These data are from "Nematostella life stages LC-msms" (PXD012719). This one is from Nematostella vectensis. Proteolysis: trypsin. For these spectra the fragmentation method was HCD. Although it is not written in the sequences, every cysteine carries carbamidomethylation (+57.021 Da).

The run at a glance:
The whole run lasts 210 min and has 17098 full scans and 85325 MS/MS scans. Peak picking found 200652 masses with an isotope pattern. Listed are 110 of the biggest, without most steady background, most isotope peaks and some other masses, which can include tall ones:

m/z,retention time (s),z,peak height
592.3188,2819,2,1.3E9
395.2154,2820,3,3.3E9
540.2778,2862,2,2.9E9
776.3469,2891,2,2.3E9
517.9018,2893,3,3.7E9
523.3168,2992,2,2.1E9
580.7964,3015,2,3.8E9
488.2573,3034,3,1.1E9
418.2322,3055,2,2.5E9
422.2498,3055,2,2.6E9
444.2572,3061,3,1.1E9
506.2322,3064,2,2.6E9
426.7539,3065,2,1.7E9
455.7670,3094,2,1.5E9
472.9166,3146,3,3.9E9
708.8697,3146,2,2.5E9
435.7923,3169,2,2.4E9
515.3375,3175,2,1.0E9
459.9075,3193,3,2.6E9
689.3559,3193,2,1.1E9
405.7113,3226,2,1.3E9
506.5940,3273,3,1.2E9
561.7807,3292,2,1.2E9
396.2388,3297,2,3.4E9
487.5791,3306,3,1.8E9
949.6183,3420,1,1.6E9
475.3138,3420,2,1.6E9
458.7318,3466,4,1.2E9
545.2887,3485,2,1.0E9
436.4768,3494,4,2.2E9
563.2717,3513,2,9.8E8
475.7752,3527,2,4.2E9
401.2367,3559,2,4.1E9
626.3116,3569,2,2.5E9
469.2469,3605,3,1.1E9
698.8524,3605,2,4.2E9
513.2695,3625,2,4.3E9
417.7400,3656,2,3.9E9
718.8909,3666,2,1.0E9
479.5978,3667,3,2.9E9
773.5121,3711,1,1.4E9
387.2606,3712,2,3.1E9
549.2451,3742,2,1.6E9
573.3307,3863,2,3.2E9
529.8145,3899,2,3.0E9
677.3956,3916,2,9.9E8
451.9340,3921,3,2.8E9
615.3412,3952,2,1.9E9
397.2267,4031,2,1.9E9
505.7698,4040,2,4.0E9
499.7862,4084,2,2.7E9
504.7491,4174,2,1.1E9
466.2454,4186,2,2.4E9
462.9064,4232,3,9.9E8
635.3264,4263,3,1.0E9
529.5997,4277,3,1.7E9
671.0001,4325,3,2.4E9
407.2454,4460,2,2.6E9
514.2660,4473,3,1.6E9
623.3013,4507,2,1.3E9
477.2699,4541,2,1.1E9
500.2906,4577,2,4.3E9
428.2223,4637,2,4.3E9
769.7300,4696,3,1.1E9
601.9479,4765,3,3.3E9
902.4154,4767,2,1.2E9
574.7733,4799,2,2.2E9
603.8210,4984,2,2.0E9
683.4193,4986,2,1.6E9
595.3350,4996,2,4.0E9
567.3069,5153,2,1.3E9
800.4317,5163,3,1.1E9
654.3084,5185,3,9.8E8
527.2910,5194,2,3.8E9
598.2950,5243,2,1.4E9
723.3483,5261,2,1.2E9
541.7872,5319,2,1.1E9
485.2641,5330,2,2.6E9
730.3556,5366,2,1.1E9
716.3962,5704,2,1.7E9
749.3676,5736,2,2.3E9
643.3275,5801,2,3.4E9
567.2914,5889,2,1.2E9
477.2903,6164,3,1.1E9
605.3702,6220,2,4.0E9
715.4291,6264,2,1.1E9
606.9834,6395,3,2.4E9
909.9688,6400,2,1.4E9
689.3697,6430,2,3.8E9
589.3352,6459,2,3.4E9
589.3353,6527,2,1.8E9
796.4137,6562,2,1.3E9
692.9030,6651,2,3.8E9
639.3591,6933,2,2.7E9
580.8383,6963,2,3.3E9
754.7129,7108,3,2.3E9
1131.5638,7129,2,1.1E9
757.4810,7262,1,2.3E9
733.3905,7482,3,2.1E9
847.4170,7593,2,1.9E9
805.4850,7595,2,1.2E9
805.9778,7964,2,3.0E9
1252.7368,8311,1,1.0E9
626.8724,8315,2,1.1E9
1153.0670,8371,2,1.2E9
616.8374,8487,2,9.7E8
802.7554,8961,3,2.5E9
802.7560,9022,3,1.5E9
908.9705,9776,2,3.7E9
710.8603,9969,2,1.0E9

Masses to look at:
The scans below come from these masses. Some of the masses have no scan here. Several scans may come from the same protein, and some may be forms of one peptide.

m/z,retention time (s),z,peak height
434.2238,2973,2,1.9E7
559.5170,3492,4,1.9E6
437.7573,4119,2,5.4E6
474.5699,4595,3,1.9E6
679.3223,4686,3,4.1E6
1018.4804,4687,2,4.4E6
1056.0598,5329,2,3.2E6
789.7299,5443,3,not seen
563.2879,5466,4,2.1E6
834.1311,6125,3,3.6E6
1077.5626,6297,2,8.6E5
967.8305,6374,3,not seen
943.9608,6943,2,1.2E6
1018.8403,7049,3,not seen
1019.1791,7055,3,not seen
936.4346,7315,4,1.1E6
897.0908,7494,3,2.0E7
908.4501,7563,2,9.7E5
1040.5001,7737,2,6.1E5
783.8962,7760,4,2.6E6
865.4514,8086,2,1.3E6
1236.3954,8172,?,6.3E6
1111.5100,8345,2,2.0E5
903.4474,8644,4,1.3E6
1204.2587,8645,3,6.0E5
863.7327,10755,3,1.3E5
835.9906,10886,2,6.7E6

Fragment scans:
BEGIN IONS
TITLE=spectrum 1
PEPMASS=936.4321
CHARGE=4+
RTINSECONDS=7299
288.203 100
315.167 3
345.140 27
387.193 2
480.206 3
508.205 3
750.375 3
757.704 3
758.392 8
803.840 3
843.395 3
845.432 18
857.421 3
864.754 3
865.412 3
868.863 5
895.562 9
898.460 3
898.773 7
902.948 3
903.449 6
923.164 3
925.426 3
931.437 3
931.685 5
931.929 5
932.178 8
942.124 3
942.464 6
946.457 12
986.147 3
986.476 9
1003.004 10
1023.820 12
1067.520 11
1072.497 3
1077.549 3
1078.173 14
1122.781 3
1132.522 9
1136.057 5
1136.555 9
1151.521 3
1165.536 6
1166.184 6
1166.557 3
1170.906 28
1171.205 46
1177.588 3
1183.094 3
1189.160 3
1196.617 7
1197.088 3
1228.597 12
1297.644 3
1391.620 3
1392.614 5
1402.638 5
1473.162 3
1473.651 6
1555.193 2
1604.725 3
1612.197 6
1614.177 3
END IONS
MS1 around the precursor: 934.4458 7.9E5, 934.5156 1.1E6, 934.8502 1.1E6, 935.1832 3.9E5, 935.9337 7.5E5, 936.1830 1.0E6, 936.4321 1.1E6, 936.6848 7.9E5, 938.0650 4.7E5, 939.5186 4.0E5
Potential peptides: {"TQDYYNMMTHIAHELSDSSPGELYSNRVPDLR at M+3": 0.50, "TQDYYN[+0.9840]MMTHIAHELSDSSPGELYSNRVPDLR at M+2": 0.40}
Deamidation and a 13C precursor both add about 1 Da.
From: Medium-chain acyl-CoA ligase ACSF2, mitochondrial (NEMVEDRAFT_v1g237955, A7RFX5)
Explained peaks, taking the likeliest candidate: {"288.203": "y2", "345.140": "b3", "480.206": "a4", "508.205": "b4", "757.704": "y20^3", "758.392": "y13^2", "803.840": "b13^2", "845.432": "y15^2", "864.754": "y23^3", "898.460": "y24^3", "902.948": "y16^2", "903.449": "y16^2 M+1", "931.437": "parent-NH3^4", "931.685": "parent-NH3^4 M+1", "931.929": "parent-NH3^4 M+2", "932.178": "parent-NH3^4 M+3", "942.124": "y25^3", "942.464": "y25^3 M+1", "946.457": "y17^2", "1003.004": "y18^2", "1023.820": "y27^3", "1067.520": "y19^2", "1078.173": "y28^3", "1132.522": "y29^3", "1136.057": "y20^2", "1136.555": "y20^2 M+1", "1151.521": "b30^3", "1392.614": "b24^2", "1612.197": "b28-NH3^2"}

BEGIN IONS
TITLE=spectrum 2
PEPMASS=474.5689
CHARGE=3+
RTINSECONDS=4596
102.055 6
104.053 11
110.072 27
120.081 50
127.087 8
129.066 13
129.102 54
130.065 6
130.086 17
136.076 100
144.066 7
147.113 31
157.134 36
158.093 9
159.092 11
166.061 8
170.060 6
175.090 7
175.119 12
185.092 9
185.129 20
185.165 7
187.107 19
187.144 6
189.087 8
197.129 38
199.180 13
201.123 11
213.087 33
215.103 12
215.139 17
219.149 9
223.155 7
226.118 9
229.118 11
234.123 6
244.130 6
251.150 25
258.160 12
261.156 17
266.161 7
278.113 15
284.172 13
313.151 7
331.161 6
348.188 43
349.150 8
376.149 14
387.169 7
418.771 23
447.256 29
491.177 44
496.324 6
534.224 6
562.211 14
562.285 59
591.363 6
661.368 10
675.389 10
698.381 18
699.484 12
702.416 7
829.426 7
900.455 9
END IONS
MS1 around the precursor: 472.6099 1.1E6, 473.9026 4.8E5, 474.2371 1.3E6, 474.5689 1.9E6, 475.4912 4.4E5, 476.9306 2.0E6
Potential peptides: {"LAPDYDALDVSNK at M+1": 0.99}
From: Large ribosomal subunit protein uL23 N-terminal domain-containing protein (NEMVEDRAFT_v1g160446, A7RM97)
Explained peaks: {"129.102": "y1-H2O", "130.086": "y1-NH3", "136.076": "immonium Y", "147.113": "y1", "157.134": "a2", "185.129": "b2", "244.130": "y2-NH3", "261.156": "y2", "331.161": "y3-NH3", "348.188": "y3", "376.149": "int PDY", "447.256": "y4", "491.177": "int PDYD", "562.211": "int PDYDA", "562.285": "y5"}

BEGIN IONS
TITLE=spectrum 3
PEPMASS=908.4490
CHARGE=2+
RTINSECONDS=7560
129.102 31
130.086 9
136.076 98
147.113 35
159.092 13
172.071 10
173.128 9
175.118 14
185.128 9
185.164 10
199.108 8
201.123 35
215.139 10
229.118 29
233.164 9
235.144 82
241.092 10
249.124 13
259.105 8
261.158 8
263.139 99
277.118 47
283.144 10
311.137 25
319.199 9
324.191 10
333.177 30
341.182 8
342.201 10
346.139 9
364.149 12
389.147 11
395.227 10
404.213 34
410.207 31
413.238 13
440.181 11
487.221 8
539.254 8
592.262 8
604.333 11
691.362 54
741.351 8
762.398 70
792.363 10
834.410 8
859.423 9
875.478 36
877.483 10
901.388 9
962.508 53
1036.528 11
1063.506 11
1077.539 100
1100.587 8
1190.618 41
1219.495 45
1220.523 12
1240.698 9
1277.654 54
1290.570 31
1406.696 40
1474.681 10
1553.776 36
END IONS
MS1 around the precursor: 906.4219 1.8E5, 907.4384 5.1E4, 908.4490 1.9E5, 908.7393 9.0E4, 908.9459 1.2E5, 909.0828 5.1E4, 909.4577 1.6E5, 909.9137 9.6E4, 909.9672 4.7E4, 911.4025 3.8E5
Potential peptides: {"VYFESLDSLASSLAGEK": 0.90}
From: Glypican-5 (NEMVEDRAFT_v1g134347, A7SVQ0)
Explained peaks: {"129.102": "y1-H2O", "130.086": "y1-NH3", "136.076": "immonium Y", "147.113": "y1", "173.128": "int SL-CO", "185.128": "int LA", "201.123": "int SL", "229.118": "int LD", "235.144": "a2", "249.124": "int FE-CO", "259.105": "int FE-H2O", "263.139": "b2", "277.118": "int FE", "283.144": "int YF-CO", "311.137": "int YF", "333.177": "y3", "346.139": "int FES-H2O", "364.149": "int FES", "404.213": "y4", "410.207": "b3", "440.181": "int YFE", "539.254": "b4", "604.333": "y6", "691.362": "y7", "762.398": "y8", "875.478": "y9", "962.508": "y10", "1077.539": "y11", "1190.618": "y12", "1277.654": "y13", "1406.696": "y14", "1553.776": "y15"}

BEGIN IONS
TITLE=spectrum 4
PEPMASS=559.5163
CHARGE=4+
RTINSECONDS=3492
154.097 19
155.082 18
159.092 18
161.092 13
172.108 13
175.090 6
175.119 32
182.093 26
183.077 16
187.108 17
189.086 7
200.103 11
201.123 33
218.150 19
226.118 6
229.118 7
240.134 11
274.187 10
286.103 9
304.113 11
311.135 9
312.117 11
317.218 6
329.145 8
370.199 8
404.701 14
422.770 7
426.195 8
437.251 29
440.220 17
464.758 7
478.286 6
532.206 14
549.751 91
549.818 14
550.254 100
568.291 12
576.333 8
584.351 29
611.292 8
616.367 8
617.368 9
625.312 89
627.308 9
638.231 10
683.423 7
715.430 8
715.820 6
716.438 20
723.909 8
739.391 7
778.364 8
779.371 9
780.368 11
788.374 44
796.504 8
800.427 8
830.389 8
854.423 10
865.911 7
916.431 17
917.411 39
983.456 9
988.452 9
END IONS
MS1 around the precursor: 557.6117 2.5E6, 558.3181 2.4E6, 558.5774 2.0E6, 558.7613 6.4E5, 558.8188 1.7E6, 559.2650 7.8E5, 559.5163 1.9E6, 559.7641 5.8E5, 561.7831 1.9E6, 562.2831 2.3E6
Potential peptides: {"TSDVTATKGNEFEDYCLKR at M+1": 0.90}
From: RNA helicase (NEMVEDRAFT_v1g167719, A7S8H2)
Explained peaks: {"161.092": "a2", "175.119": "y1", "189.086": "b2", "286.103": "b3-H2O", "304.113": "b3", "370.199": "y5^2", "576.333": "y4", "611.292": "y15^3", "715.820": "y11^2", "739.391": "y5", "830.389": "y13^2", "854.423": "y6", "865.911": "y14^2", "916.431": "y15^2", "983.456": "y7"}

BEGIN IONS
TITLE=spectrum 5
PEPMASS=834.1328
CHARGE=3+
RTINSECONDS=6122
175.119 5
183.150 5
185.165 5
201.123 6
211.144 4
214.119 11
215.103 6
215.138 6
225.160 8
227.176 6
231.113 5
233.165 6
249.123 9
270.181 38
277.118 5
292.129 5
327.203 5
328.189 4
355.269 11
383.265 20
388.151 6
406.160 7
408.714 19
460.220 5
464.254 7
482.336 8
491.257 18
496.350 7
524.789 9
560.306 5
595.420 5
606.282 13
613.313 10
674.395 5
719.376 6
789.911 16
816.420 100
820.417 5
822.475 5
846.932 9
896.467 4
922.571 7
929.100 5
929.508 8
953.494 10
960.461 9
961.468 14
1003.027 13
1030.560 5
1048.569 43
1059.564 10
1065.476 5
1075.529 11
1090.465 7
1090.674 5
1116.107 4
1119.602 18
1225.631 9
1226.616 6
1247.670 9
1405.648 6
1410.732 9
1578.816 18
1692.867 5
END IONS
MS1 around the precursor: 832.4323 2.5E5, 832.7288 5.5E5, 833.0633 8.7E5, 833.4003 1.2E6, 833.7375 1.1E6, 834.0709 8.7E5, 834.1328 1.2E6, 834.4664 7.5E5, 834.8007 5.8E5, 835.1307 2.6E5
Potential peptides: {"IGVILVNVNPAYQAPEAEYALKK": 0.99}
From: Medium-chain acyl-CoA ligase ACSF2, mitochondrial (NEMVEDRAFT_v1g237955, A7RFX5)
Explained peaks: {"214.119": "int VN", "227.176": "int IL", "270.181": "b3", "292.129": "int YQ", "327.203": "int LVN", "355.269": "a4", "383.265": "b4", "460.220": "int PAYQ", "496.350": "b5", "524.789": "y9^2", "560.306": "y10^2", "595.420": "b6", "789.911": "y14^2", "822.475": "y7", "846.932": "y15^2", "896.467": "y16^2", "922.571": "b9", "953.494": "y17^2", "1003.027": "y18^2", "1030.560": "y9-H2O", "1048.569": "y9", "1059.564": "y19^2", "1090.674": "b11", "1116.107": "y20^2", "1119.602": "y10", "1247.670": "y11", "1410.732": "y12", "1578.816": "y14", "1692.867": "y15"}

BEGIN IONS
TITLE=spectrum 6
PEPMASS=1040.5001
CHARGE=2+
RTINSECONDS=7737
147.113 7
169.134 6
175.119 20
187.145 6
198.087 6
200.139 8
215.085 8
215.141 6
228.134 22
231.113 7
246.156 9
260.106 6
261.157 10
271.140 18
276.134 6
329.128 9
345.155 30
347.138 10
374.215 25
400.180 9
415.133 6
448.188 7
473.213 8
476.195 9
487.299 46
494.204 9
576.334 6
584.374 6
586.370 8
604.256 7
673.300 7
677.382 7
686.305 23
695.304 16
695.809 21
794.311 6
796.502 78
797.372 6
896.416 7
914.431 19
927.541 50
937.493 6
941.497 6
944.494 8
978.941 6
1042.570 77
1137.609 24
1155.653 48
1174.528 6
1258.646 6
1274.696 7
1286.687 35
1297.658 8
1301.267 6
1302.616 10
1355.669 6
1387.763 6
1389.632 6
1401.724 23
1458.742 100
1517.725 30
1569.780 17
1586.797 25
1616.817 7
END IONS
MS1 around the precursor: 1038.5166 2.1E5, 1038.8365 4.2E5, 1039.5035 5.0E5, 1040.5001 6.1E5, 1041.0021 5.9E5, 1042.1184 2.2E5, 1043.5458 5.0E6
Potential peptides: {"GAMSFQGDMIDMPLVLQAR": 0.99}
From: Citramalyl-CoA lyase, mitochondrial (NEMVEDRAFT_v1g179528, A7RLV7)
Explained peaks: {"175.119": "y1", "246.156": "y2", "260.106": "b3", "276.134": "int FQ", "329.128": "b4-H2O", "347.138": "b4", "374.215": "y3", "476.195": "b5-H2O", "487.299": "y4", "494.204": "b5", "586.370": "y5", "604.256": "b6-H2O", "794.311": "b8", "796.502": "y7", "927.541": "y8", "1042.570": "y9", "1155.653": "y10", "1286.687": "y11", "1401.724": "y12", "1458.742": "y13", "1569.780": "y14-NH3", "1586.797": "y14"}

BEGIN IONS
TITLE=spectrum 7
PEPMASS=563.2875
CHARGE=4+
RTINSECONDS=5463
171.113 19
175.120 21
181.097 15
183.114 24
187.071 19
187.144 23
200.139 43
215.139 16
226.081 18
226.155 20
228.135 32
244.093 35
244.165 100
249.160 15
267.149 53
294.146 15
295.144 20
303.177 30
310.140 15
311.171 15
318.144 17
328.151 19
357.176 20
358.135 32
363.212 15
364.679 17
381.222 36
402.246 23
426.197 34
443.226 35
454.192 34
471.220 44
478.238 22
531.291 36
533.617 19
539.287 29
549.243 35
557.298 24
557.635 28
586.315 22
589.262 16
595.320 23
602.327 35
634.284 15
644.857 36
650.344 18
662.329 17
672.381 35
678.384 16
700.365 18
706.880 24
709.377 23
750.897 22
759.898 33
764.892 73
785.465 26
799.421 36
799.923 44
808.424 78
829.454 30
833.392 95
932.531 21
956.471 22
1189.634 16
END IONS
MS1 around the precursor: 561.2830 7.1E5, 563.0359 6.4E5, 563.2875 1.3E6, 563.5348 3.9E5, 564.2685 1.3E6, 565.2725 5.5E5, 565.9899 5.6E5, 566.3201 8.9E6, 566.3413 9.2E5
Potential peptides: {"GGENIYPTEVEQFLYKHPK at M+1": 0.99}
From: Medium-chain acyl-CoA ligase ACSF2, mitochondrial (NEMVEDRAFT_v1g237955, A7RFX5)
Explained peaks: {"187.071": "int GE", "200.139": "int NI-CO", "226.081": "b3-H2O", "226.155": "y2-H2O", "228.135": "int NI", "244.093": "b3", "244.165": "y2", "310.140": "int PTE-H2O", "328.151": "int PTE", "357.176": "int ENI", "358.135": "b4", "363.212": "y3-H2O", "381.222": "y3", "443.226": "a5", "454.192": "b5-NH3", "471.220": "b5", "539.287": "y13^3", "586.315": "y9-H2O^2", "595.320": "y9^2", "634.284": "b6", "644.857": "y10^2", "672.381": "y5", "700.365": "y11-H2O^2", "709.377": "y11^2", "750.897": "y12-H2O^2", "759.898": "y12^2", "785.465": "y6", "799.421": "y13-H2O^2", "799.923": "y13-NH3^2", "808.424": "y13^2", "932.531": "y7", "1189.634": "y9"}

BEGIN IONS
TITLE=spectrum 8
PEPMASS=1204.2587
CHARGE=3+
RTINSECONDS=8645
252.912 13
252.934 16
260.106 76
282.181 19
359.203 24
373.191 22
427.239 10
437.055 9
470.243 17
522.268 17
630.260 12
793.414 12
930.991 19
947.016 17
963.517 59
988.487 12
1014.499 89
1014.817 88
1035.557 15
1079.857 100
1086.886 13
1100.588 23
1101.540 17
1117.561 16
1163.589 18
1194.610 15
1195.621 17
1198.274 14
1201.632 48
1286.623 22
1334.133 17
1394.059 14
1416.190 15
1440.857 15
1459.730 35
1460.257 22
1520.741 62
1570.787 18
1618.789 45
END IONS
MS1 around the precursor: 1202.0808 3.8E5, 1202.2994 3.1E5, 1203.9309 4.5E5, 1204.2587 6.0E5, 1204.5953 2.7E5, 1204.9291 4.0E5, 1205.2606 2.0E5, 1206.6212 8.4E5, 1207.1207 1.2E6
Potential peptides: {"VCIPVPLYHCFGMVLGSFACVTHGITAVYPSR at M+2": 0.90}
From: Medium-chain acyl-CoA ligase ACSF2, mitochondrial (NEMVEDRAFT_v1g237955, A7RFX5)
Explained peaks: {"260.106": "b2", "359.203": "y3", "373.191": "b3", "470.243": "b4", "522.268": "y4", "793.414": "y7", "963.517": "y9", "1100.588": "y10", "1201.632": "y11", "1334.133": "y24^2", "1520.741": "y27^2", "1618.789": "y29^2"}

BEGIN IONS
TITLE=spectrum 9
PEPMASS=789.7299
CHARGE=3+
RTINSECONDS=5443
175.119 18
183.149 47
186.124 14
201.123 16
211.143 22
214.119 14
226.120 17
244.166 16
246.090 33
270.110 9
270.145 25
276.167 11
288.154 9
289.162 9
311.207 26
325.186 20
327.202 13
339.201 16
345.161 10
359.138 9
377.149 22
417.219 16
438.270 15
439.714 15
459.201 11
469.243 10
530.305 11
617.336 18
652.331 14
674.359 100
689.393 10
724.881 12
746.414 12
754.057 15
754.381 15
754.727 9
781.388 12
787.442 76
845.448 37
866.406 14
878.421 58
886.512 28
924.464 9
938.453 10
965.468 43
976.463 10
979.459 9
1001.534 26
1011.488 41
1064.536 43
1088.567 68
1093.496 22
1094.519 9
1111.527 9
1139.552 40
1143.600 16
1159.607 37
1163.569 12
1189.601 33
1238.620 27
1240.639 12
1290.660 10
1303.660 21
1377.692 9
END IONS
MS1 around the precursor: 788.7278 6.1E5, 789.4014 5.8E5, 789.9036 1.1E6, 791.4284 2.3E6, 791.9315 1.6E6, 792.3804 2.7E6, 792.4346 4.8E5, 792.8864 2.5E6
Potential peptides: {"IIDSEHGNVVPINTPGEICFR": 0.90}
From: Medium-chain acyl-CoA ligase ACSF2, mitochondrial (NEMVEDRAFT_v1g237955, A7RFX5)
Explained peaks: {"175.119": "y1", "439.714": "y7^2", "652.331": "y11^2", "866.406": "b8", "878.421": "y7", "965.468": "b9", "979.459": "y8", "1064.536": "b10", "1093.496": "y9", "1143.600": "b11-H2O", "1303.660": "y11"}

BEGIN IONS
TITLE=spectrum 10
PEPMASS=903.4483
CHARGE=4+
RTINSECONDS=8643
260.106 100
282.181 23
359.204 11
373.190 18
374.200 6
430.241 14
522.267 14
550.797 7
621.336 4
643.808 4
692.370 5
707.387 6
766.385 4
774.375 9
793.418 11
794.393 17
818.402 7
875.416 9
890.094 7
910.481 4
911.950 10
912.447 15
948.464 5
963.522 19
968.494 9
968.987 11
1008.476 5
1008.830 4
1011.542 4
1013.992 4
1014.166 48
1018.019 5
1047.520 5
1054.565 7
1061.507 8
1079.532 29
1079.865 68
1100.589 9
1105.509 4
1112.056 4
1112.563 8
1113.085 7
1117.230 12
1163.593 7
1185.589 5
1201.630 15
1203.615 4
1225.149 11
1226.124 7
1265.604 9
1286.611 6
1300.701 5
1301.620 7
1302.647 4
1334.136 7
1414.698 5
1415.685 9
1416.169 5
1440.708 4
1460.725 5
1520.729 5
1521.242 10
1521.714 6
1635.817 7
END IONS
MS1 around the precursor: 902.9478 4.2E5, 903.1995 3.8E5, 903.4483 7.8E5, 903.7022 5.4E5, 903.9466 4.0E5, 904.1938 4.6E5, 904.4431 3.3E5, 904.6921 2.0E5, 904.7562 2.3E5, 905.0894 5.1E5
Potential peptides: {"VCIPVPLYHCFGMVLGSFACVTHGITAVYPSR at M+2": 0.99}
From: Medium-chain acyl-CoA ligase ACSF2, mitochondrial (NEMVEDRAFT_v1g237955, A7RFX5)
Explained peaks: {"260.106": "b2", "359.204": "y3", "373.190": "b3", "522.267": "y4", "550.797": "y10^2", "621.336": "y5", "692.370": "y6", "707.387": "int PVPLYH", "766.385": "y14^2", "793.418": "y7", "911.950": "y17^2", "912.447": "y17^2 M+1", "963.522": "y9", "968.494": "y18^2", "968.987": "y18^2 M+1", "1014.166": "y27^3", "1018.019": "y19^2", "1079.532": "y29^3", "1079.865": "y29^3 M+1", "1100.589": "y10", "1112.056": "y21^2", "1112.563": "y21^2 M+1", "1117.230": "y30^3", "1185.589": "y22^2", "1201.630": "y11", "1265.604": "y23^2", "1300.701": "y12", "1334.136": "y24^2", "1415.685": "y25^2", "1460.725": "y13", "1520.729": "y27^2", "1521.242": "y27^2 M+1"}

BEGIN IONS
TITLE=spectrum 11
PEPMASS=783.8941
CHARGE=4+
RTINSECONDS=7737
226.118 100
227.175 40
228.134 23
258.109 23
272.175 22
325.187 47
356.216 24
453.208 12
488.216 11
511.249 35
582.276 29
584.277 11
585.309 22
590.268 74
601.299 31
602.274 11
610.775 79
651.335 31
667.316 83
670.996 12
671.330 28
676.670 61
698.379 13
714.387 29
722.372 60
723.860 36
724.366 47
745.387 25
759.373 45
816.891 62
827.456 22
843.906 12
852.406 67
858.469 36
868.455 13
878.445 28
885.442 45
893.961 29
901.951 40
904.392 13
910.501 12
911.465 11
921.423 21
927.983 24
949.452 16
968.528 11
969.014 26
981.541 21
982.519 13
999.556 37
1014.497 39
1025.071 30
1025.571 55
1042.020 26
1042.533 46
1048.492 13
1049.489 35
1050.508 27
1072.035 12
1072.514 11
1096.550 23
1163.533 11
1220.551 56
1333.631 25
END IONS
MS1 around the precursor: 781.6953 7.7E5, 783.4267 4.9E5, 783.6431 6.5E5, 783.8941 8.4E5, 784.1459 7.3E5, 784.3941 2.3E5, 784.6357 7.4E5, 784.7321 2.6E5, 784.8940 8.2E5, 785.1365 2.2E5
Potential peptides: {"KPYEINLMDELTLHGVTQYYAFVEEK at M+2": 0.85}
From: RNA helicase (NEMVEDRAFT_v1g167719, A7S8H2)
Explained peaks: {"651.335": "y5", "722.372": "y6", "724.366": "b12^2", "745.387": "b6", "858.469": "b7", "885.442": "y7", "969.014": "b17-H2O^2", "1042.020": "b18^2", "1048.492": "y8", "1049.489": "y8 M+1"}

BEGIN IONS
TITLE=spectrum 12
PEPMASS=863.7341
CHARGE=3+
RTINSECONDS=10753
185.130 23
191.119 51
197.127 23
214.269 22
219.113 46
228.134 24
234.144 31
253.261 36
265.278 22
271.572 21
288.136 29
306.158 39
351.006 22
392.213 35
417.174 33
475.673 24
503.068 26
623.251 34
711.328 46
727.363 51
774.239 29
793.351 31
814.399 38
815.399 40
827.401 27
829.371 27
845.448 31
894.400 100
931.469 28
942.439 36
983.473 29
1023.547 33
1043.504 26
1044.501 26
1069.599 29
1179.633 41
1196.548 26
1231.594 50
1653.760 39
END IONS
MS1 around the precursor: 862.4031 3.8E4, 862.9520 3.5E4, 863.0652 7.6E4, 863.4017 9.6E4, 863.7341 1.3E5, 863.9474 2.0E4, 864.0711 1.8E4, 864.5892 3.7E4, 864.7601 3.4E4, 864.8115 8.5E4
Potential peptides: unidentified

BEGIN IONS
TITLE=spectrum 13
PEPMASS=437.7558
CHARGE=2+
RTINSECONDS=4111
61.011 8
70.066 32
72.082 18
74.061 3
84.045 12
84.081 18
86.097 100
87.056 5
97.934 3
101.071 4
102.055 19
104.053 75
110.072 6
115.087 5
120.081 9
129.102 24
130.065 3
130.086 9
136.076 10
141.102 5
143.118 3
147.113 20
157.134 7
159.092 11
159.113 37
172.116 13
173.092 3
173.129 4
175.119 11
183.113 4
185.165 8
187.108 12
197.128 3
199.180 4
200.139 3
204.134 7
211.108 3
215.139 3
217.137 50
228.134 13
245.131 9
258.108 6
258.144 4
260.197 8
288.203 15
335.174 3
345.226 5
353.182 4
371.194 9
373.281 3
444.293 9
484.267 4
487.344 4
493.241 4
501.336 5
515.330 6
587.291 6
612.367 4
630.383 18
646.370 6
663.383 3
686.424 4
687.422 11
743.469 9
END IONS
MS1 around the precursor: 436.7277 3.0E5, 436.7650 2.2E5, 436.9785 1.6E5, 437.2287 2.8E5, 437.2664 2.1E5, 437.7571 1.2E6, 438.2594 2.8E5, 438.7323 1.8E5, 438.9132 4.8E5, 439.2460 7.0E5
Potential peptides: {"MLEQIIK": 0.99}
From: RNA helicase (NEMVEDRAFT_v1g167719, A7S8H2)
Explained peaks: {"84.045": "immonium E-H2O", "84.081": "immonium K-NH3", "86.097": "immonium L/I", "101.071": "immonium Q", "102.055": "immonium E", "104.053": "immonium M", "129.102": "y1-H2O", "130.086": "y1-NH3", "147.113": "y1", "217.137": "a2", "245.131": "b2", "258.108": "int EQ", "260.197": "y2", "353.182": "int LEQ-H2O", "371.194": "int LEQ", "373.281": "y3", "501.336": "y4", "612.367": "y5-H2O", "630.383": "y5", "743.469": "y6"}

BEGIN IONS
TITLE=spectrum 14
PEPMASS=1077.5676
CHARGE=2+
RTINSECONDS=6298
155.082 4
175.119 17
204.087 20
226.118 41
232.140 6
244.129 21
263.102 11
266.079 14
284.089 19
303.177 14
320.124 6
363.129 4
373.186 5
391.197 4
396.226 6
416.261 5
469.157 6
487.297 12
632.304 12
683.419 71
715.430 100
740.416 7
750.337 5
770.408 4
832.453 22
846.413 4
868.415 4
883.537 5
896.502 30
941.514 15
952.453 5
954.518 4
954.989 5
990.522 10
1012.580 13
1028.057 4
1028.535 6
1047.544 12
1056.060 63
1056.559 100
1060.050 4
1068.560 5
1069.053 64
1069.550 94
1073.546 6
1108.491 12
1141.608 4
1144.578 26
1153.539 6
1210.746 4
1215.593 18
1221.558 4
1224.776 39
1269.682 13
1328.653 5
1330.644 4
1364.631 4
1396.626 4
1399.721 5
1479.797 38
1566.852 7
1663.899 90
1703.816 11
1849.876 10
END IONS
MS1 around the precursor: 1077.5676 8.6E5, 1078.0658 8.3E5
Potential peptides: {"[+43.0058]-GFDKPSPIQEESIPVALAGR": 0.60, "GFDK[+43.0058]PSPIQEESIPVALAGR": 0.05}
These differ only in where the modification sits.
From: RNA helicase (NEMVEDRAFT_v1g167719, A7S8H2), if the peptide is right
Explained peaks, taking the likeliest candidate: {"175.119": "y1", "232.140": "y2", "303.177": "y3", "363.129": "b3", "391.197": "int FDK", "416.261": "y4", "487.297": "y5", "683.419": "y7", "740.416": "y14^2", "832.453": "y16^2", "868.415": "b8-NH3", "883.537": "y9", "896.502": "y17^2", "1012.580": "y10", "1068.560": "parent-H2O^2", "1069.053": "parent-NH3^2", "1069.550": "parent-NH3^2 M+1", "1141.608": "y11", "1269.682": "y12", "1479.797": "y14", "1566.852": "y15", "1663.899": "y16"}

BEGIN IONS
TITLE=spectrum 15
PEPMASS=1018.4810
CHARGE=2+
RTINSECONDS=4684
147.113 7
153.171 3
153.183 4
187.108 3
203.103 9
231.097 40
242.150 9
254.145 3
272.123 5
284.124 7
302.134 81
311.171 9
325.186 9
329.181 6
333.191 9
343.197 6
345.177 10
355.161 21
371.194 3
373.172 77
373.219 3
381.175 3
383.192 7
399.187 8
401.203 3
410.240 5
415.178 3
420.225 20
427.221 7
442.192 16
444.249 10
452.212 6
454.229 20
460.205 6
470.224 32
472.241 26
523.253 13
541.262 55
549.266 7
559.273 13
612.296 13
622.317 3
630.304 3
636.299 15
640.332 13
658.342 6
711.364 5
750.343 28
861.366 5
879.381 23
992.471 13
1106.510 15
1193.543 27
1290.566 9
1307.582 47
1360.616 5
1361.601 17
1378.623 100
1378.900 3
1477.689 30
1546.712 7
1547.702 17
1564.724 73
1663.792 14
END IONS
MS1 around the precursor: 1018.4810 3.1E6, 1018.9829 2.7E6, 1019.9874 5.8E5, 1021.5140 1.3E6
Potential peptides: {"TEAAVSVANSNLENSESWK": 0.99}
From: RNA helicase (NEMVEDRAFT_v1g167719, A7S8H2)
Explained peaks: {"147.113": "y1", "187.108": "int VS", "203.103": "a2", "231.097": "b2", "242.150": "int AAV", "272.123": "int EAA", "284.124": "b3-H2O", "302.134": "b3", "329.181": "int AAVS", "333.191": "y2", "345.177": "a4", "355.161": "b4-H2O", "371.194": "int EAAV", "373.172": "b4", "420.225": "y3", "454.229": "b5-H2O", "472.241": "b5", "541.262": "b6-H2O", "549.266": "y4", "559.273": "b6", "636.299": "y5", "640.332": "b7-H2O", "658.342": "b7", "711.364": "b8-H2O", "750.343": "y6", "861.366": "y7-H2O", "879.381": "y7", "992.471": "y8", "1106.510": "y9", "1193.543": "y10", "1290.566": "y11-NH3", "1307.582": "y11", "1360.616": "y12-H2O", "1361.601": "y12-NH3", "1378.623": "y12", "1477.689": "y13", "1546.712": "y14-H2O", "1547.702": "y14-NH3", "1564.724": "y14", "1663.792": "y15"}

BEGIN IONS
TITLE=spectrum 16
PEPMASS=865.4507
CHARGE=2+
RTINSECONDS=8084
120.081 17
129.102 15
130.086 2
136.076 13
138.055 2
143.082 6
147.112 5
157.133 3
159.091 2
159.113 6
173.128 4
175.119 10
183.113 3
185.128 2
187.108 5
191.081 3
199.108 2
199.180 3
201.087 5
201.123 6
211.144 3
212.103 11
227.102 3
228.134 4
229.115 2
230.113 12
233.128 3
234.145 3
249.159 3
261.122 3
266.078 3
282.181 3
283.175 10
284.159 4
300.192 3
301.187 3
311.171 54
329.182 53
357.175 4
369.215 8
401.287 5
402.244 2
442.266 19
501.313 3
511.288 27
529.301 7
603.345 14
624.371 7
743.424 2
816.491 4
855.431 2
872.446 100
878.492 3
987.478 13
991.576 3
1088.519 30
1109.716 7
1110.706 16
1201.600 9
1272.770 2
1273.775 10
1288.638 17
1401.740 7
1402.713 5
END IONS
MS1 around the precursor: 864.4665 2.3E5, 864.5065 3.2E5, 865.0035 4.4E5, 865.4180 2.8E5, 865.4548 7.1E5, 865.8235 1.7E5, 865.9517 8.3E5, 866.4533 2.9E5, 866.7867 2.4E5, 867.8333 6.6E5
Potential peptides: unassigned

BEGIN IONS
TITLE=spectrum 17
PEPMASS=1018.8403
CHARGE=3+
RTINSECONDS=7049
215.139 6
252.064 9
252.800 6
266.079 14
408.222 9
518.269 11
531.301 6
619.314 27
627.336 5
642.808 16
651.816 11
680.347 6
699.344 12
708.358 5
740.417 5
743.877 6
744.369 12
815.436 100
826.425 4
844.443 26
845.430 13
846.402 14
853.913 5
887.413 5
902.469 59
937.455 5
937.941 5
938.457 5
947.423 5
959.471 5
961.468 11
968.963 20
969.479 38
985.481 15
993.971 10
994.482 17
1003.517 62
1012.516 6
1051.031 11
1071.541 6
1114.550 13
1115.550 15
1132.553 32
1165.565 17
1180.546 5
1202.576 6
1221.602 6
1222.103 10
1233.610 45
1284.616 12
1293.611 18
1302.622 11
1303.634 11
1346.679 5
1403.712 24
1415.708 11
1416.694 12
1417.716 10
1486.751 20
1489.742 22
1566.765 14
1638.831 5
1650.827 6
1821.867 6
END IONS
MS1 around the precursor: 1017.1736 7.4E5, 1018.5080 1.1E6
Potential peptides: {"IITTFHMPEMTIAYGLTETSPVTNQTR at M+2": 0.99}
From: Medium-chain acyl-CoA ligase ACSF2, mitochondrial (NEMVEDRAFT_v1g237955, A7RFX5)
Explained peaks: {"215.139": "int IT", "408.222": "y7^2", "518.269": "y4", "619.314": "y5", "642.808": "b11-H2O^2", "651.816": "b11^2", "699.344": "b12-H2O^2", "708.358": "b12^2", "743.877": "b13^2", "815.436": "y7", "826.425": "b7-H2O", "844.443": "b7", "853.913": "b15^2", "902.469": "y8", "1003.517": "y9", "1114.550": "y10-H2O", "1115.550": "y10-H2O M+1", "1132.553": "y10", "1233.610": "y11", "1284.616": "b11-H2O", "1302.622": "b11", "1303.634": "y23-H2O^2", "1346.679": "y12", "1403.712": "y13", "1415.708": "b12", "1486.751": "b13", "1566.765": "y14"}

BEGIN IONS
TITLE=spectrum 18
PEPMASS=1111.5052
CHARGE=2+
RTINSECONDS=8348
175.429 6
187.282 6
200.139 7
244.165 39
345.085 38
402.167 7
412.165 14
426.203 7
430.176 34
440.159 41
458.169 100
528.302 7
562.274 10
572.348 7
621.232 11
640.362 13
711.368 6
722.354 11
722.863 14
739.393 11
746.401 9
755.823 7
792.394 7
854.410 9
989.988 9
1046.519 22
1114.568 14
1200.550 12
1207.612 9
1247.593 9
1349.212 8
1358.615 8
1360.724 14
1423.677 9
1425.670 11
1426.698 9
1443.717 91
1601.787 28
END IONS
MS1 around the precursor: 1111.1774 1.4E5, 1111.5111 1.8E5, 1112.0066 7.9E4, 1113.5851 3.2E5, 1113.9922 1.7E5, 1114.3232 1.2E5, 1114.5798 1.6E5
Potential peptides: {"CN[-17.0265]SLYGTPTMFIDMLNHPK": 0.40}
From: Medium-chain acyl-CoA ligase ACSF2, mitochondrial (NEMVEDRAFT_v1g237955, A7RFX5), if the peptide is right
Explained peaks: {"244.165": "y2", "345.085": "b3", "430.176": "a4", "440.159": "b4-H2O", "458.169": "b4", "621.232": "b5", "722.354": "y12^2", "739.393": "y6", "792.394": "y14-H2O^2", "854.410": "y7", "1114.568": "y9", "1426.698": "y12-NH3", "1443.717": "y12", "1601.787": "y14"}

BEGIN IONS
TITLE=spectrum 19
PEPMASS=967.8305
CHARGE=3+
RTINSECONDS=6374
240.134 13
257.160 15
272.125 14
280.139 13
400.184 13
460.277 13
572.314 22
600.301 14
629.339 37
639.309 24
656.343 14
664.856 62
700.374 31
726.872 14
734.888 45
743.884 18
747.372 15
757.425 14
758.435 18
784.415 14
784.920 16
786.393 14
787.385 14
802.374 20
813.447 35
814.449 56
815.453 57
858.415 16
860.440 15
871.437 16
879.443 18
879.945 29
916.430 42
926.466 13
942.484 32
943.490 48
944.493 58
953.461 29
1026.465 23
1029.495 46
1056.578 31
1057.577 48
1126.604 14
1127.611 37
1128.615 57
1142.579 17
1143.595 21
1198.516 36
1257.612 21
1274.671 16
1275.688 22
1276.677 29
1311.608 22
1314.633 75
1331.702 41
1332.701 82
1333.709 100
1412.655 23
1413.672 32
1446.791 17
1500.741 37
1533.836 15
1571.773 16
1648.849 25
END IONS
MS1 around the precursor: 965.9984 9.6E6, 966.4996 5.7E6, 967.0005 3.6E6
Potential peptides: {"GVTLTHHGILNNAASVGDILNYAEYTR at M+2": 0.90}
From: Medium-chain acyl-CoA ligase ACSF2, mitochondrial (NEMVEDRAFT_v1g237955, A7RFX5)
Explained peaks: {"240.134": "b3-H2O", "272.125": "int VGD", "572.314": "b11^2", "629.339": "b12^2", "639.309": "y5", "656.343": "b13-NH3^2", "664.856": "b13^2", "700.374": "b14^2", "734.888": "b15-H2O^2", "743.884": "b15^2", "784.415": "b16-H2O^2", "784.920": "b16-NH3^2", "786.393": "y14^2", "802.374": "y6", "879.443": "b18^2", "879.945": "b18^2 M+1", "916.430": "y7", "1029.495": "y8", "1126.604": "b11-NH3", "1127.611": "b11-NH3 M+1", "1128.615": "b11-NH3 M+2", "1142.579": "y9", "1257.612": "y10", "1314.633": "y11", "1500.741": "y13", "1571.773": "y14"}

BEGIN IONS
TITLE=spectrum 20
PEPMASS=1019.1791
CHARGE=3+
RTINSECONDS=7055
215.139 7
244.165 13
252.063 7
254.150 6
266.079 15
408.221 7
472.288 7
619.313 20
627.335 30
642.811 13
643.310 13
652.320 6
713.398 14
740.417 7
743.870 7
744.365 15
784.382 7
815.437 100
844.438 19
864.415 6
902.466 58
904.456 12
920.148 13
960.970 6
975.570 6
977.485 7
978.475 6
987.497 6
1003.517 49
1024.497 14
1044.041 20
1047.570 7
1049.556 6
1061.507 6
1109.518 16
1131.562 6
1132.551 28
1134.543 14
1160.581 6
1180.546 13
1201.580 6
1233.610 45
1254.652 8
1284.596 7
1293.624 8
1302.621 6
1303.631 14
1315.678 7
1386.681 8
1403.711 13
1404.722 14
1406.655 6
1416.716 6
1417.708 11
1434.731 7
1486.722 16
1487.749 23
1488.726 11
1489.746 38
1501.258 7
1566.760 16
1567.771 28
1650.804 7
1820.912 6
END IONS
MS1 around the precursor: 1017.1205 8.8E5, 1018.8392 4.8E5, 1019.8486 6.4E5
Potential peptides: {"IITTFHMPEMTIAYGLTETSPVTNQTR at M+3": 0.90}
From: Medium-chain acyl-CoA ligase ACSF2, mitochondrial (NEMVEDRAFT_v1g237955, A7RFX5)
Explained peaks: {"215.139": "int IT", "408.221": "y7^2", "619.313": "y5", "642.811": "b11-H2O^2", "643.310": "int PEMTIA", "713.398": "b6", "743.870": "b13^2", "744.365": "b13^2 M+1", "815.437": "y7", "844.438": "b7", "902.466": "y8", "960.970": "b17^2", "1003.517": "y9", "1132.551": "y10", "1201.580": "b10", "1233.610": "y11", "1284.596": "b11-H2O", "1302.621": "b11", "1303.631": "y23-H2O^2", "1386.681": "y13-NH3", "1403.711": "y13", "1404.722": "y13 M+1", "1486.722": "b13", "1566.760": "y14", "1567.771": "y14 M+1"}

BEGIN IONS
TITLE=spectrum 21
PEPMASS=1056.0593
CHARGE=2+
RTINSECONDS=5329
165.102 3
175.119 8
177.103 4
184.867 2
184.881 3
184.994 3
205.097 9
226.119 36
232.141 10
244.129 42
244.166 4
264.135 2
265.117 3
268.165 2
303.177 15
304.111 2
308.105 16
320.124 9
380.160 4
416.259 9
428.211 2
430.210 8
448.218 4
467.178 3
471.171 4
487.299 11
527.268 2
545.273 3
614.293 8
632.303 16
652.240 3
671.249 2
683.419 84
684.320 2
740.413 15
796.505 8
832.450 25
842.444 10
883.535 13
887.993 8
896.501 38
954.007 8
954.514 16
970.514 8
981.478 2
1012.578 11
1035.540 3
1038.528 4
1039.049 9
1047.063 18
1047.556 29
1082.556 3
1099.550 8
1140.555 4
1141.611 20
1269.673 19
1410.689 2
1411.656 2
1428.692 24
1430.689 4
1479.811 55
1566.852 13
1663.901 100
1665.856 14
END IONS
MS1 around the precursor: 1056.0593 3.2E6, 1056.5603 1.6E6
Potential peptides: {"GFDKPSPIQEESIPVALAGR": 0.99}
From: RNA helicase (NEMVEDRAFT_v1g167719, A7S8H2)
Explained peaks: {"175.119": "y1", "177.103": "a2", "205.097": "b2", "232.141": "y2", "244.129": "int DK", "268.165": "int PVA", "303.177": "y3", "320.124": "b3", "416.259": "y4", "428.211": "int DKPS", "430.210": "b4-H2O", "448.218": "b4", "487.299": "y5", "527.268": "b5-H2O", "545.273": "b5", "614.293": "b6-H2O", "632.303": "b6", "683.419": "y7", "684.320": "int PIQEES", "740.413": "y14^2", "796.505": "y8", "832.450": "y16^2", "842.444": "b8", "883.535": "y9", "887.993": "y17-NH3^2", "896.501": "y17^2", "954.007": "y18^2", "954.514": "y18^2 M+1", "1012.578": "y10", "1047.063": "parent-H2O^2", "1047.556": "parent-NH3^2", "1099.550": "b10", "1141.611": "y11", "1269.673": "y12", "1410.689": "b13-H2O", "1411.656": "b13-NH3", "1428.692": "b13", "1479.811": "y14", "1566.852": "y15", "1663.901": "y16"}

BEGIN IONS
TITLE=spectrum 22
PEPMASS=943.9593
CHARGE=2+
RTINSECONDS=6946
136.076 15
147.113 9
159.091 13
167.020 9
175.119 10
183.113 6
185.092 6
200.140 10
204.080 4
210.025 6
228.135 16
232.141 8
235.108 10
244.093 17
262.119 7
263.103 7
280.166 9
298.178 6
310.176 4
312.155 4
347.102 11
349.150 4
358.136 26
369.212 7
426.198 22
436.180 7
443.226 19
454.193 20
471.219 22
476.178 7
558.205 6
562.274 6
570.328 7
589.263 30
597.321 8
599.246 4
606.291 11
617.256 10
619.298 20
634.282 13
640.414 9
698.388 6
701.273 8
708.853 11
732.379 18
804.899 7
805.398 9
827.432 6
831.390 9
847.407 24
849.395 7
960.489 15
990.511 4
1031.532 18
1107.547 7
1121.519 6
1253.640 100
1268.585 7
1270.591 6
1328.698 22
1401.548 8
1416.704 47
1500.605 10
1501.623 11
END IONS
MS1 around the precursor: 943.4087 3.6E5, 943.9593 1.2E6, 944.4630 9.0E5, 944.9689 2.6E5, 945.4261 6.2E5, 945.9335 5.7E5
Potential peptides: {"GGENIYPTEVEQFLYK": 0.99}
From: Medium-chain acyl-CoA ligase ACSF2, mitochondrial (NEMVEDRAFT_v1g237955, A7RFX5)
Explained peaks: {"136.076": "immonium Y", "147.113": "y1", "244.093": "b3", "310.176": "y2", "358.136": "b4", "443.226": "a5", "454.193": "b5-NH3", "471.219": "b5", "570.328": "y4", "606.291": "a6", "617.256": "b6-NH3", "634.282": "b6", "698.388": "y5", "708.853": "y11^2", "827.432": "y6", "1253.640": "y10", "1416.704": "y11"}

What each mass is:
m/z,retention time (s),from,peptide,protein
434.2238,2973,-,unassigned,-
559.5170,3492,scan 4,TSDVTATKGNEFEDYCLKR at M+1,RNA helicase (A7S8H2)
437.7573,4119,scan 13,MLEQIIK,RNA helicase (A7S8H2)
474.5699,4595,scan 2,LAPDYDALDVSNK at M+1,Large ribosomal subunit protein uL23 N-terminal domain-containing protein (A7RM97)
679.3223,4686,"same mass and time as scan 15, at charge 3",TEAAVSVANSNLENSESWK,RNA helicase (A7S8H2)
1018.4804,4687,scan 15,TEAAVSVANSNLENSESWK,RNA helicase (A7S8H2)
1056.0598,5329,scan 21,GFDKPSPIQEESIPVALAGR,RNA helicase (A7S8H2)
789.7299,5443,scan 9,IIDSEHGNVVPINTPGEICFR,"Medium-chain acyl-CoA ligase ACSF2, mitochondrial (A7RFX5)"
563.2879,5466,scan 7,GGENIYPTEVEQFLYKHPK at M+1,"Medium-chain acyl-CoA ligase ACSF2, mitochondrial (A7RFX5)"
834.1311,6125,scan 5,IGVILVNVNPAYQAPEAEYALKK,"Medium-chain acyl-CoA ligase ACSF2, mitochondrial (A7RFX5)"
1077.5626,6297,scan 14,[+43.0058]-GFDKPSPIQEESIPVALAGR (uncertain),"RNA helicase (A7S8H2), if the peptide is right"
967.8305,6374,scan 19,GVTLTHHGILNNAASVGDILNYAEYTR at M+2,"Medium-chain acyl-CoA ligase ACSF2, mitochondrial (A7RFX5)"
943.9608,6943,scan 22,GGENIYPTEVEQFLYK,"Medium-chain acyl-CoA ligase ACSF2, mitochondrial (A7RFX5)"
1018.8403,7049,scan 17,IITTFHMPEMTIAYGLTETSPVTNQTR at M+2,"Medium-chain acyl-CoA ligase ACSF2, mitochondrial (A7RFX5)"
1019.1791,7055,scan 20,IITTFHMPEMTIAYGLTETSPVTNQTR at M+3,"Medium-chain acyl-CoA ligase ACSF2, mitochondrial (A7RFX5)"
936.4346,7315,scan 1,TQDYYNMMTHIAHELSDSSPGELYSNRVPDLR at M+3 (uncertain),"Medium-chain acyl-CoA ligase ACSF2, mitochondrial (A7RFX5)"
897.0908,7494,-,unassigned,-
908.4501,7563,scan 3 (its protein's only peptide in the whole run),VYFESLDSLASSLAGEK,Glypican-5 (A7SVQ0) (rests on one peptide)
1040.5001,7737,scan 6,GAMSFQGDMIDMPLVLQAR,"Citramalyl-CoA lyase, mitochondrial (A7RLV7)"
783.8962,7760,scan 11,KPYEINLMDELTLHGVTQYYAFVEEK at M+2,RNA helicase (A7S8H2)
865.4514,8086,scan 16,unassigned,-
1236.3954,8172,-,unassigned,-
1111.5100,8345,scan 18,CN[-17.0265]SLYGTPTMFIDMLNHPK (only a guess),"Medium-chain acyl-CoA ligase ACSF2, mitochondrial (A7RFX5), if the peptide is right"
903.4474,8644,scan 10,VCIPVPLYHCFGMVLGSFACVTHGITAVYPSR at M+2,"Medium-chain acyl-CoA ligase ACSF2, mitochondrial (A7RFX5)"
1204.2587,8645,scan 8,VCIPVPLYHCFGMVLGSFACVTHGITAVYPSR at M+2,"Medium-chain acyl-CoA ligase ACSF2, mitochondrial (A7RFX5)"
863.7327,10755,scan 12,unassigned,-
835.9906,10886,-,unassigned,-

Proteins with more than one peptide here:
- Scans 1, 5, 7, 8, 9, 10, 17, 19, 20 and 22: 8 peptides of Medium-chain acyl-CoA ligase ACSF2, mitochondrial (NEMVEDRAFT_v1g237955, A7RFX5). These scans cover residues 145-167, 181-212, 273-331, 392-418, 441-461 and 545-563 of its 704 residues. Scan 18 may belong here too.
- Scans 4, 11, 13, 15 and 21: 5 peptides of RNA helicase (NEMVEDRAFT_v1g167719, A7S8H2). These scans cover residues 6-24, 38-56, 66-85, 209-215 and 244-269 of its 432 residues. Scan 14 may belong here too.